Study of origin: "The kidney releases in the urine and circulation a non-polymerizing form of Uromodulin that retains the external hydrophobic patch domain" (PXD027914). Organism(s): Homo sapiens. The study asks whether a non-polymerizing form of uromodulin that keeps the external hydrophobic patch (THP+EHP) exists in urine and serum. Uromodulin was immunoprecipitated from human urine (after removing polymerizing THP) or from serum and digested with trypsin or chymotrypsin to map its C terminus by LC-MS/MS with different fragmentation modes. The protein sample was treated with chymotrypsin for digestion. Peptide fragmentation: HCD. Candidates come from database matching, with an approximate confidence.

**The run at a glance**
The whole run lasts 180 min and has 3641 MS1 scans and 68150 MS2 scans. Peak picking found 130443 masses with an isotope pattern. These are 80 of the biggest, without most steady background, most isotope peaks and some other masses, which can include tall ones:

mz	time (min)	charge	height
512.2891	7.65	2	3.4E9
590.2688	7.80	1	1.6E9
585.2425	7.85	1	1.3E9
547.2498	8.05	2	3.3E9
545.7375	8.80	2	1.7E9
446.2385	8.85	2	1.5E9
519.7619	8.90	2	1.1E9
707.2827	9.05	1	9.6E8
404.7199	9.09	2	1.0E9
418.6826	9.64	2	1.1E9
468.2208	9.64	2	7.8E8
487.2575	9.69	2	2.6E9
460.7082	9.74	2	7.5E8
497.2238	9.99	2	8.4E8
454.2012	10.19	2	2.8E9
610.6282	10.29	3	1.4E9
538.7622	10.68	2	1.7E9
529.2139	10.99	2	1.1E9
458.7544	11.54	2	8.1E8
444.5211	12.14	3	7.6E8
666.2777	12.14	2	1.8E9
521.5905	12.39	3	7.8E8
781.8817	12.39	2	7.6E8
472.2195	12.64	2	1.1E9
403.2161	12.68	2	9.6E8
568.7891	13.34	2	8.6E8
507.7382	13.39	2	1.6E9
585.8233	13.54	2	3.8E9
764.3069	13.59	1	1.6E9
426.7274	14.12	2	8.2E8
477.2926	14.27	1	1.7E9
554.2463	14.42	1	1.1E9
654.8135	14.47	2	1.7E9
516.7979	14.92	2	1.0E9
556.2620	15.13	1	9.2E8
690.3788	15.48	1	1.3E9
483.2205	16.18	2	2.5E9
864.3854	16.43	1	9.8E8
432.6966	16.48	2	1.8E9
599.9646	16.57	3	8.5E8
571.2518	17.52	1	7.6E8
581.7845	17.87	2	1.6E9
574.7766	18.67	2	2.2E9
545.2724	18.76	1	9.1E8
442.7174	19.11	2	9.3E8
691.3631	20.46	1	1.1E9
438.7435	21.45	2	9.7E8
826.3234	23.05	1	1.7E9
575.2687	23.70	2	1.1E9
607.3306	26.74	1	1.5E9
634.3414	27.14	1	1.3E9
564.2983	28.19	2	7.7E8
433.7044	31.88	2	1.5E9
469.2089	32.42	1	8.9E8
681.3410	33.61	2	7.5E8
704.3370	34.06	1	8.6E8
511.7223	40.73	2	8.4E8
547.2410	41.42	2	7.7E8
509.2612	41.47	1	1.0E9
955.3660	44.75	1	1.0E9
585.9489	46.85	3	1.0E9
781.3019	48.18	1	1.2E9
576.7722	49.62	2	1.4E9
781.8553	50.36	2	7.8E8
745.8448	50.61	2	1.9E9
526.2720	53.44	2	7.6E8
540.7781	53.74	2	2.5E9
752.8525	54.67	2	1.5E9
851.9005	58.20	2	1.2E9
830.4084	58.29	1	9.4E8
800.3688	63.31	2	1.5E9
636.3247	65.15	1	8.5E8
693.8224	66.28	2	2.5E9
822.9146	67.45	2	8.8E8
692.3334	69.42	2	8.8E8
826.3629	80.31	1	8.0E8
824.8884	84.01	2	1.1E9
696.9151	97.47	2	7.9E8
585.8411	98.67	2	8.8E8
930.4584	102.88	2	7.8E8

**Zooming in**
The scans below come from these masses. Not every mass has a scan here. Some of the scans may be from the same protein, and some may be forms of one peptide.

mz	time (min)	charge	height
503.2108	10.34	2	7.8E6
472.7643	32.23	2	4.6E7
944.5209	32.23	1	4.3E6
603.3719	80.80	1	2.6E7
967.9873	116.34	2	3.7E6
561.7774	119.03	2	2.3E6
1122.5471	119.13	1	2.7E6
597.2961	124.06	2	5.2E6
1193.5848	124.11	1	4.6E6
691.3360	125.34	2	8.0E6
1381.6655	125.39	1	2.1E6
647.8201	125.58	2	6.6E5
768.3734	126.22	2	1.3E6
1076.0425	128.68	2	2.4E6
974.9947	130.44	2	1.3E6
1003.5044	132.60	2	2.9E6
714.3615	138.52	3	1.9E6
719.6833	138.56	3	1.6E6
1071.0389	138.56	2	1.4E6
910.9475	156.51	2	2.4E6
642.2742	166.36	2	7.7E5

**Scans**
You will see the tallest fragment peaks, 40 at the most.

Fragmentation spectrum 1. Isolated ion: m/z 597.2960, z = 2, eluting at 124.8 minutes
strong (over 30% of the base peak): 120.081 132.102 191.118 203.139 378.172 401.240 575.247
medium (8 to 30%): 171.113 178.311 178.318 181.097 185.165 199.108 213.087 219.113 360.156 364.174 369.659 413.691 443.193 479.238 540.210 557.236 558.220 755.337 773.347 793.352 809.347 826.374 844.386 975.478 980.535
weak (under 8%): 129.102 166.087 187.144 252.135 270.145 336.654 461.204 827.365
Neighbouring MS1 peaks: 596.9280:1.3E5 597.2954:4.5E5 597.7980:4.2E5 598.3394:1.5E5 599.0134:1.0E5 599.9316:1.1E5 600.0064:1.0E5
Leading candidate: AFPDFTNPTAL - 0.85
Interpreted peaks: immonium F (120.081); y(1) (132.102); a(2) (191.118); y(2) (203.139); b(2) (219.113); int PTA-H2O (252.135); int PTA (270.145); int FPD (360.156); y(4) (401.240); int PDFT (461.204); int PDFTN (575.247); b(7) (793.352); y(9) (975.478)

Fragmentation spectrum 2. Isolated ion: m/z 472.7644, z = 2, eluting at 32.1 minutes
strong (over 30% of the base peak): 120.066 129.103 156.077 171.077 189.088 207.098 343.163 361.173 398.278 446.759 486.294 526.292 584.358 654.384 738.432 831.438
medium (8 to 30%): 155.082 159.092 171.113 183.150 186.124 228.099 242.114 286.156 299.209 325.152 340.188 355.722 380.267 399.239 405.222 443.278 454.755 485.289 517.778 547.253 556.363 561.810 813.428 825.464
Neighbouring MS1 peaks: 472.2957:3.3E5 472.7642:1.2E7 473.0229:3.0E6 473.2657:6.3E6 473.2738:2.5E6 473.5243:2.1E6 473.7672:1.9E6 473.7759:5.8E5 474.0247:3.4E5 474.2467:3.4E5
Leading candidate: IGKVWPGST - 0.99
Interpreted peaks: y(1) (120.066); int PG (155.082); immonium W (159.092); b(2) (171.113); int GK (186.124); y(2)-H2O (189.088); y(2) (207.098); int PGS (242.114); int VW (286.156); b(3) (299.209); y(4)-H2O (343.163); y(4) (361.173); b(4)-H2O (380.267); b(4) (398.278); y(5) (547.253); a(5) (556.363); b(5) (584.358); b(7) (738.432); y(8)-H2O (813.428); b(8) (825.464); y(8) (831.438)

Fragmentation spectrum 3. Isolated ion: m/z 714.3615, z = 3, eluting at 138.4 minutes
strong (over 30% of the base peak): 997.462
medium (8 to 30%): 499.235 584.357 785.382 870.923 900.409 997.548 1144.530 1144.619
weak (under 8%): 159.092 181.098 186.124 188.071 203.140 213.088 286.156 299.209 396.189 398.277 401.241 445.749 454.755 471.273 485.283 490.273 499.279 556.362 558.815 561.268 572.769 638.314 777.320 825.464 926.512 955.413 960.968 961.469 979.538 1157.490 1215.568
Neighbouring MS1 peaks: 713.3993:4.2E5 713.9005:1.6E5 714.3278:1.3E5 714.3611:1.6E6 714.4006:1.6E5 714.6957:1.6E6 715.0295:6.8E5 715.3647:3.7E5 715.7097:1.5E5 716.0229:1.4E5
Leading candidate: not identified

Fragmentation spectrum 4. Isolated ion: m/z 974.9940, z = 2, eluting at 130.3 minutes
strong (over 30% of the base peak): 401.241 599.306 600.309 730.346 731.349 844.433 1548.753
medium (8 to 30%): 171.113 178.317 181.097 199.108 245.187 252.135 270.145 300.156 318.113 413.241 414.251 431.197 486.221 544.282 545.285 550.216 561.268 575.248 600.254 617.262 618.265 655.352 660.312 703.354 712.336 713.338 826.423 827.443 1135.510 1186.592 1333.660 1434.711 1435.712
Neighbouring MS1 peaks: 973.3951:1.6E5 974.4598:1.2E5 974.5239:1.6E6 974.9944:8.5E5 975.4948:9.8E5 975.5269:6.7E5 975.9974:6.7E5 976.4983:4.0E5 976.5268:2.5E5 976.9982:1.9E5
Leading candidate: KVWPGSTAFPDFTNPTAL - 0.90
Interpreted peaks: int PTA-H2O (252.135); int PTA (270.145); y(4) (401.241); b(3) (414.251); int PGSTAF (561.268); int PDFTN (575.248); y(6)-NH3 (599.306); b(6) (655.352); b(8) (827.443); b(11) (1186.592); b(12) (1333.660); b(13) (1434.711); b(13) iso1 (1435.712); b(14) (1548.753)

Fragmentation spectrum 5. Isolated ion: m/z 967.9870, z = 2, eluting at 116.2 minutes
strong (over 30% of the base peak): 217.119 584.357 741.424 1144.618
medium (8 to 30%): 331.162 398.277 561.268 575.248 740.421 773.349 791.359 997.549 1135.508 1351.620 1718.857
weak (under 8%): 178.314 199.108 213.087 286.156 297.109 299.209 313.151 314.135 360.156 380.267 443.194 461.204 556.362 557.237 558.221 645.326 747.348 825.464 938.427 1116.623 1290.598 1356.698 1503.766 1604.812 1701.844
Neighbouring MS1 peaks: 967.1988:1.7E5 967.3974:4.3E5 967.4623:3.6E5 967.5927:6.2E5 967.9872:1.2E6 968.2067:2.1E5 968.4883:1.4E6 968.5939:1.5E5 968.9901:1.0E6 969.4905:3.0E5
Compared with scan 2, the neutral mass is about 990.45 Da heavier. The peaks in common include that scan's b(3), b(4), b(5) and b(8). Shifted by that mass: that scan's y(4) to 1351.620 (y(13) here).
Leading candidate: IGKVWPGSTAFPDFTNPT - 0.99
Interpreted peaks: y(2)-H2O (199.108); int PD (213.087); y(2) (217.119); int VW (286.156); b(3) (299.209); y(3)-H2O (313.151); y(3)-NH3 (314.135); y(3) (331.162); int FPD (360.156); b(4)-H2O (380.267); b(4) (398.277); int PDFT (461.204); a(5) (556.362); y(5)-H2O (561.268); int PDFTN (575.248); b(5) (584.357); y(7)-H2O (773.349); y(7) (791.359); b(8) (825.464); y(8) (938.427); b(10) (997.549); a(11) (1116.623); b(11) (1144.618); y(13) (1351.620); b(13) (1356.698); b(14) (1503.766); b(15) (1604.812); b(16)-NH3 (1701.844); b(16) (1718.857)

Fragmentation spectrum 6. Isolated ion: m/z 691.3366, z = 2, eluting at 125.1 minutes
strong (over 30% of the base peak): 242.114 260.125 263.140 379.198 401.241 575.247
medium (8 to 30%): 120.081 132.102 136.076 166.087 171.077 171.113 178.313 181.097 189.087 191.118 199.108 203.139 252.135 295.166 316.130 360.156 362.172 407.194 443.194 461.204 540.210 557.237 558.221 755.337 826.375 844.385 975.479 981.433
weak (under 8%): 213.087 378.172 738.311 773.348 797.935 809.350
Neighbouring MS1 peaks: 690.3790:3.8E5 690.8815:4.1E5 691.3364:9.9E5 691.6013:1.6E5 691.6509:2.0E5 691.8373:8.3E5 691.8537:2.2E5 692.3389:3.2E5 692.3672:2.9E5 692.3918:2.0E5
Against scan 1, this peptide measures about 188.08 Da heavier. Recurring here: scan 1's y(1), y(2), y(4) and y(9). Shifted by that mass: that scan's b(2) to 407.194 (b(4) here), b(7) to 981.433 (b(9) here).
Leading candidate: STAFPDFTNPTAL - 0.99
Interpreted peaks: immonium F (120.081); y(1) (132.102); b(2)-H2O (171.077); int PT-CO (171.113); int PT-H2O (181.097); b(2) (189.087); int PT (199.108); y(2) (203.139); int PD (213.087); b(3)-H2O (242.114); b(3) (260.125); int FPD (360.156); a(4) (379.198); y(4) (401.241); b(4) (407.194); int PDFT (461.204); int PDFTN (575.247); y(9) (975.479); b(9) (981.433)

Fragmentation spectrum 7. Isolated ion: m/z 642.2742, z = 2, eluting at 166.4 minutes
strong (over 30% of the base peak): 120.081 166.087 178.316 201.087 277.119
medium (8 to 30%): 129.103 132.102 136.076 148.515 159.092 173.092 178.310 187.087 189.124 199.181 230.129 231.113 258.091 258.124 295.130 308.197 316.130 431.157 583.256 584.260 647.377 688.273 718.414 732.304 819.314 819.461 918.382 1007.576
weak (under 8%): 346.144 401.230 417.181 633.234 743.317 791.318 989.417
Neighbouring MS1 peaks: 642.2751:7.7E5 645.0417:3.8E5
Leading candidate: AWWEDMVAEF - 0.99
Interpreted peaks: immonium F (120.081); immonium W (159.092); y(1) (166.087); int AE-CO (173.092); int AE (201.087); a(2) (230.129); b(2) (258.124); y(2)-H2O (277.119); y(2) (295.130); int WE (316.130); int DMV (346.144); int DMVA (417.181); int WED (431.157); b(5) (688.273); a(6) (791.318); b(6) (819.314); b(7) (918.382); b(8) (989.417)

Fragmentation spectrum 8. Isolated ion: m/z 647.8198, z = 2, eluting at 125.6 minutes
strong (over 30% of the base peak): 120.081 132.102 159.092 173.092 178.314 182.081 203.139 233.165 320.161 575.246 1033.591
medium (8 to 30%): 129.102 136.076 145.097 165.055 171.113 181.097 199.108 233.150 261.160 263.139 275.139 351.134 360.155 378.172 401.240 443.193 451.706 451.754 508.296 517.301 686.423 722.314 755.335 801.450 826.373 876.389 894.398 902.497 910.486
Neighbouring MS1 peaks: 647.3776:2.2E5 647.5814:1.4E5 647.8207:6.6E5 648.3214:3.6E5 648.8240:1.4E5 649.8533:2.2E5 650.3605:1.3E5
Relative to scan 6, this peptide measures about 87.03 Da lighter. The peaks in common include scan 6's y(1), y(2) and y(4). Moved by the same mass: scan 6's b(3) to 173.092 (b(2) here), b(4) to 320.161 (b(3) here), b(9) to 894.398 (b(8) here).
Leading candidate: TAFPDFTNPTAL - 0.90
Interpreted peaks: immonium F (120.081); y(1) (132.102); a(2) (145.097); b(2) (173.092); y(2) (203.139); b(3) (320.161); int FPD (360.155); y(4) (401.240); int PDFTN (575.246); b(8)-H2O (876.389); b(8) (894.398)

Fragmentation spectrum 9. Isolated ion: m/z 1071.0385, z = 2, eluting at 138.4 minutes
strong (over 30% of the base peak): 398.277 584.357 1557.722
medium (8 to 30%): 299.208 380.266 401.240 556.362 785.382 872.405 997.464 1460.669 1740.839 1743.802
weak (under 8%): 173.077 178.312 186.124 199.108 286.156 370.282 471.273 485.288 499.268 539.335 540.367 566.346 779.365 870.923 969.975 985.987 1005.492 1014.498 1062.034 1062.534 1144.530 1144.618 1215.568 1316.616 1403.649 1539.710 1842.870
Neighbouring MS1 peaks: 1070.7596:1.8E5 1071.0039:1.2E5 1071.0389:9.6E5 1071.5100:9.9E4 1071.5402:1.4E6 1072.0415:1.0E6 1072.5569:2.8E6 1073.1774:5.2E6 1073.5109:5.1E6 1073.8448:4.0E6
Compared with scan 5, this peptide measures about 206.10 Da heavier. Shared peaks include that scan's b(3), b(4), b(5) and b(11). Moved by the same mass: scan 5's y(7) to 997.464 (y(9) here), y(8) to 1144.530 (y(10) here), y(13) to 1557.722 (y(15) here).
Leading candidate: IGKVWPGSTAFPDFTNPTAL + a sodium ion in place of a proton (+21.982 Da) (site open) - 0.90
Interpreted peaks: int GK (186.124); int PT (199.108); int VW (286.156); b(3) (299.208); a(4) (370.282); b(4)-H2O (380.266); b(4) (398.277); y(4) (401.240); int GKVW (471.273); a(5) (556.362); b(5)-H2O (566.346); b(5) (584.357); b(16)^2+ (870.923); b(18)^2+ (969.975); y(18)^2+ (985.987); y(9) (997.464); b(19)^2+ (1005.492); y(19)^2+ (1014.498); precursor-H2O^2+ (1062.034); precursor-NH3^2+ (1062.534); y(10) (1144.530); b(11) (1144.618); y(11) (1215.568); y(12) (1316.616); y(13) (1403.649); y(14) (1460.669); y(15)-H2O (1539.710); y(15) (1557.722); b(16) (1740.839); y(16) (1743.802); y(17) (1842.870)

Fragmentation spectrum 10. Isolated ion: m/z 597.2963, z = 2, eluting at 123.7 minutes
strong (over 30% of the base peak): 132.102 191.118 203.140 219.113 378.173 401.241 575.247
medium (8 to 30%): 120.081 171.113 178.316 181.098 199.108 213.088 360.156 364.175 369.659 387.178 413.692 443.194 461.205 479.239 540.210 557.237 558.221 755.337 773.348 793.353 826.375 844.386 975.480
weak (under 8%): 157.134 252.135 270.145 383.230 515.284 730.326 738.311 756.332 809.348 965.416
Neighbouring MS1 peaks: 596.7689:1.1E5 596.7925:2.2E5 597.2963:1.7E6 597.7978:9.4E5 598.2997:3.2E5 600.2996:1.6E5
The same precursor as scan 1. Shared peaks include scan 1's b(2), b(7), y(1), y(2), y(4) and y(9).
Leading candidate: AFPDFTNPTAL - 0.99
Interpreted peaks: immonium F (120.081); y(1) (132.102); a(2) (191.118); y(2) (203.140); b(2) (219.113); int PTA-H2O (252.135); int PTA (270.145); int FPD (360.156); y(4)-H2O (383.230); y(4) (401.241); int PDFT (461.205); y(5) (515.284); int PDFTN (575.247); b(7) (793.353); y(9) (975.480)

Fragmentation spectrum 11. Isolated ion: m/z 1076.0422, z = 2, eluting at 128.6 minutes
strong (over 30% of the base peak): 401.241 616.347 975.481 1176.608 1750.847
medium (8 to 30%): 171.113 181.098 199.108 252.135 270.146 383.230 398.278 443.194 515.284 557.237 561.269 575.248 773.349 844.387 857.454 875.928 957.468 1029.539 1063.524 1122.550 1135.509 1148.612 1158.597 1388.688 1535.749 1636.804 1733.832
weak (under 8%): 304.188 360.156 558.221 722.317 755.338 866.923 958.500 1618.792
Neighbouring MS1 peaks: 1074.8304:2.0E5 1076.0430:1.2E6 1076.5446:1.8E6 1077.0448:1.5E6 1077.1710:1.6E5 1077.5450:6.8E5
Compared with scan 9, the neutral mass is about 10.01 Da heavier. Shared peaks include that scan's b(4) and y(4). Moved by the same mass, divided by the ion's charge: scan 9's b(16) to 1750.847, b(16)^2+ to 875.928.
Leading candidate: IGKVW[Dioxidation]PGSTAFPDFTNPTAL - 0.90
Interpreted peaks: b(2) (171.113); int PT-H2O (181.098); int PT (199.108); int PTA-H2O (252.135); int PTA (270.146); y(3) (304.188); int FPD (360.156); y(4)-H2O (383.230); b(4) (398.278); y(4) (401.241); y(5) (515.284); int PGSTAF (561.269); int PDFTN (575.248); b(5) (616.347); b(8) (857.454); b(16)-H2O^2+ (866.923); b(16)^2+ (875.928); y(9)-H2O (957.468); b(9) (958.500); y(9) (975.481); b(10) (1029.539); y(10) (1122.550); a(11) (1148.612); b(11)-H2O (1158.597); b(11) (1176.608); b(13) (1388.688); b(14) (1535.749); b(15)-H2O (1618.792); b(15) (1636.804); b(16)-NH3 (1733.832); b(16) (1750.847)

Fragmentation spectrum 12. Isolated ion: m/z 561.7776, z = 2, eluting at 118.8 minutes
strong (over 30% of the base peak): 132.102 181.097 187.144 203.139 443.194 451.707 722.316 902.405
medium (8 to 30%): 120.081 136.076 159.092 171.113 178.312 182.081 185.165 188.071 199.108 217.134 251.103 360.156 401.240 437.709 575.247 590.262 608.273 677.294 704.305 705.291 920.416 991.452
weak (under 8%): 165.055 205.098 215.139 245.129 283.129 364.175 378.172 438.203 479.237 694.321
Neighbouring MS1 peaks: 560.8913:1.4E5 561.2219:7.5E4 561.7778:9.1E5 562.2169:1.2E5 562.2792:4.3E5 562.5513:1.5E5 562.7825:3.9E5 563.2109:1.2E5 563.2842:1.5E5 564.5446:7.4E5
Relative to scan 1, the neutral mass is about 71.04 Da lighter. Shared peaks include that scan's y(1), y(2) and y(4). Shifted by that mass: scan 1's b(7) to 722.316 (b(6) here).
Leading candidate: FPDFTNPTAL - 0.98
Interpreted peaks: immonium F (120.081); y(1) (132.102); int PT-CO (171.113); int PT-H2O (181.097); int PT (199.108); y(2) (203.139); a(2) (217.134); b(2) (245.129); b(3) (360.156); y(4) (401.240); int PDFTN (575.247); b(5)-H2O (590.262); b(5) (608.273); a(6) (694.321); b(6)-H2O (704.305); b(6)-NH3 (705.291); b(6) (722.316); b(8)-H2O (902.405); b(8) (920.416); b(9) (991.452)

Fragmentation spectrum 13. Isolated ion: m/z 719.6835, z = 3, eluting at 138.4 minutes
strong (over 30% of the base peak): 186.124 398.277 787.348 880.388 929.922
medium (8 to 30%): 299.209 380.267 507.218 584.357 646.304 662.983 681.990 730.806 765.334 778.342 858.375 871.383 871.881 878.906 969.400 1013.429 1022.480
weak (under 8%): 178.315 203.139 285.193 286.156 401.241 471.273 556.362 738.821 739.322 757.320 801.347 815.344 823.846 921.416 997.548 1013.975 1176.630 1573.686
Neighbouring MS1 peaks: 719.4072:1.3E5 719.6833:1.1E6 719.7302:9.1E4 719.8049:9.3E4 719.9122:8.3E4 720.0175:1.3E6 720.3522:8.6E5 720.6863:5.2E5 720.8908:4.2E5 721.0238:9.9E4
Leading candidate: IGKVWPGSTAFPDFTNPTAL plus a calcium ion in place of two protons (+37.947 Da), site not determined - 0.40
Interpreted peaks: y(2) (203.139); int GKV (285.193); b(3) (299.209); b(4)-H2O (380.267); b(4) (398.277); y(4) (401.241); int GKVW (471.273); a(5) (556.362); b(5) (584.357); y(18)^3+ (662.983); y(19)^3+ (681.990); b(16)^2+ (878.906); b(10) (997.548); y(9) (1013.429); y(19)-NH3^2+ (1013.975); y(19)^2+ (1022.480); y(15) (1573.686)

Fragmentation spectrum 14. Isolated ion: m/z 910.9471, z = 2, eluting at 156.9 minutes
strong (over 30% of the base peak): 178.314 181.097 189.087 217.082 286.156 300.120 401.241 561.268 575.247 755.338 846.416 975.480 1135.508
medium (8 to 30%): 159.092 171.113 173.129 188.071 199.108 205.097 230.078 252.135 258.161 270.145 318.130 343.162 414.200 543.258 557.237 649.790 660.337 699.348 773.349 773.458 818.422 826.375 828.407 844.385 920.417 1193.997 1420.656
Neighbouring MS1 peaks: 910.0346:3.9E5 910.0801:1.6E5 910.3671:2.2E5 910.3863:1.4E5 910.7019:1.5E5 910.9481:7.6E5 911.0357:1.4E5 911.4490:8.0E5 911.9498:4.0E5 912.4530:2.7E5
Against scan 4, this peptide measures about 128.09 Da lighter. The peaks in common include that scan's y(4). Moved by the same mass: that scan's b(3) to 286.156 (b(2) here), b(8) to 699.348 (b(7) here), b(14) to 1420.656 (b(13) here).
Leading candidate: VWPGSTAFPDFTNPTAL - 0.90
Interpreted peaks: immonium W (159.092); int PTA-H2O (252.135); a(2) (258.161); int PTA (270.145); b(2) (286.156); int PGST (343.162); y(4) (401.241); int TNPT (414.200); int PGSTAF (561.268); int PDFTN (575.247); b(7) (699.348); a(8) (818.422); b(8)-H2O (828.407); b(8) (846.416); y(9) (975.480); b(13) (1420.656)

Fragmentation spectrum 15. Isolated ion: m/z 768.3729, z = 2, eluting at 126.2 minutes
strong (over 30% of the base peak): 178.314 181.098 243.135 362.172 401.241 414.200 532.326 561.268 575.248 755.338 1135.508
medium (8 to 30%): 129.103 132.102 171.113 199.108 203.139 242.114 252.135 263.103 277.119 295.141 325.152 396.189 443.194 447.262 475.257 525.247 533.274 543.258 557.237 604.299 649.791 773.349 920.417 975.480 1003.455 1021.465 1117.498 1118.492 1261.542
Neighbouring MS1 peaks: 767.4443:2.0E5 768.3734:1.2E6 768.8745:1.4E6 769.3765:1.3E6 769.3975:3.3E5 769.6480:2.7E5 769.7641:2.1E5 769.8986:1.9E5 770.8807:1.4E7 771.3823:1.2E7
Against scan 6, this peptide measures about 154.07 Da heavier. Shared peaks include scan 6's y(1), y(2), y(4) and y(9). Moved by the same mass: scan 6's b(3) to 414.200 (b(5) here), b(4) to 561.268 (b(6) here), b(9) to 1135.508 (b(11) here).
Leading candidate: PGSTAFPDFTNPTAL - 0.99
Interpreted peaks: y(1) (132.102); int PT-CO (171.113); int PT-H2O (181.098); int PT (199.108); y(2) (203.139); b(3) (242.114); int DF (263.103); b(4)-H2O (325.152); b(5)-H2O (396.189); y(4) (401.241); b(5) (414.200); a(6) (533.274); b(6)-H2O (543.258); b(6) (561.268); int PDFTN (575.248); b(8)-H2O (755.338); b(8) (773.349); b(9) (920.417); y(9) (975.480); b(10)-H2O (1003.455); b(10) (1021.465); b(11)-H2O (1117.498); b(11)-NH3 (1118.492); b(11) (1135.508)

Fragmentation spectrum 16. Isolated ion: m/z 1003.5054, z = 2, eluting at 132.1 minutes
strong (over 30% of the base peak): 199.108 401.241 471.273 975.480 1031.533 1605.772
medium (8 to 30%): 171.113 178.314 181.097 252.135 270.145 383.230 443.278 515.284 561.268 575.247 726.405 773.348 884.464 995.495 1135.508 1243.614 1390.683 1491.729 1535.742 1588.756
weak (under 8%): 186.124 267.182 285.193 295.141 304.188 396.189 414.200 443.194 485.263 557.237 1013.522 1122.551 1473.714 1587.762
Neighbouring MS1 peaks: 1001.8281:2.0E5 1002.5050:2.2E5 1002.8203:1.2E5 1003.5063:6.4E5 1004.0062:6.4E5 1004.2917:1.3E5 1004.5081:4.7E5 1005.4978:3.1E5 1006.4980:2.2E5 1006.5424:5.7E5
Against scan 4, this peptide measures about 57.02 Da heavier. Shared peaks include scan 4's y(4). Shifted by that mass: scan 4's b(3) to 471.273 (b(4) here), b(8) to 884.464 (b(9) here), b(11) to 1243.614 (b(12) here), b(12) to 1390.683 (b(13) here), b(13) to 1491.729 (b(14) here).
Leading candidate: GKVWPGSTAFPDFTNPTAL - 0.99
Interpreted peaks: int PT-CO (171.113); int PT-H2O (181.097); b(2) (186.124); int PT (199.108); int PTA-H2O (252.135); b(3)-H2O (267.182); int PTA (270.145); b(3) (285.193); y(3) (304.188); y(4)-H2O (383.230); y(4) (401.241); int TNPT (414.200); a(4) (443.278); b(4) (471.273); y(5) (515.284); int PGSTAF (561.268); int PDFTN (575.247); b(9) (884.464); y(9) (975.480); b(10)-H2O (1013.522); b(10) (1031.533); y(10) (1122.551); b(12) (1243.614); b(13) (1390.683); b(14)-H2O (1473.714); b(14) (1491.729); y(15) (1535.742); b(15)-H2O (1587.762); b(15)-NH3 (1588.756); b(15) (1605.772)

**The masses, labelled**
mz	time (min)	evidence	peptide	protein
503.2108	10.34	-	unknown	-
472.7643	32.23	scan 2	IGKVWPGST	GAA
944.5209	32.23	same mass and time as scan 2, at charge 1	IGKVWPGST	GAA
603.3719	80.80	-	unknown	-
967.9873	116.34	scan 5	IGKVWPGSTAFPDFTNPT	GAA
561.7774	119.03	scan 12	FPDFTNPTAL	GAA
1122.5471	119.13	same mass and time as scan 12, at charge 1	FPDFTNPTAL	GAA
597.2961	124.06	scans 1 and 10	AFPDFTNPTAL	GAA
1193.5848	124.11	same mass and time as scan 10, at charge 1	AFPDFTNPTAL	GAA
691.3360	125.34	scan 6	STAFPDFTNPTAL	GAA
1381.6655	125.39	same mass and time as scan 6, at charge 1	STAFPDFTNPTAL	GAA
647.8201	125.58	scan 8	TAFPDFTNPTAL	GAA
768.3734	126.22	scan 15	PGSTAFPDFTNPTAL	GAA
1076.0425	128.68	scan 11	IGKVW[Dioxidation]PGSTAFPDFTNPTAL	GAA
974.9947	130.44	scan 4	KVWPGSTAFPDFTNPTAL	GAA
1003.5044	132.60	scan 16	GKVWPGSTAFPDFTNPTAL	GAA
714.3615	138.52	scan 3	unknown	-
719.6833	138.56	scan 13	IGKVWPGSTAFPDFTNPTAL with a calcium ion in place of two protons (+37.947 Da) (unlocalised) (only a guess)	GAA, if the peptide is right
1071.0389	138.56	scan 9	IGKVWPGSTAFPDFTNPTAL, carrying a sodium ion in place of a proton (+21.982 Da) at an undetermined site	GAA
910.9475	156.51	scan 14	VWPGSTAFPDFTNPTAL	GAA
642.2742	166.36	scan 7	AWWEDMVAEF	GAA

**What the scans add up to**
- Scans 1, 2, 4, 5, 6, 7, 8, 9, 10, 11, 12, 14, 15 and 16: 12 peptides of Lysosomal alpha-glucosidase (GAA, P10253). These scans cover residues 477-506 of its 952 residues. Scan 13 may belong here too.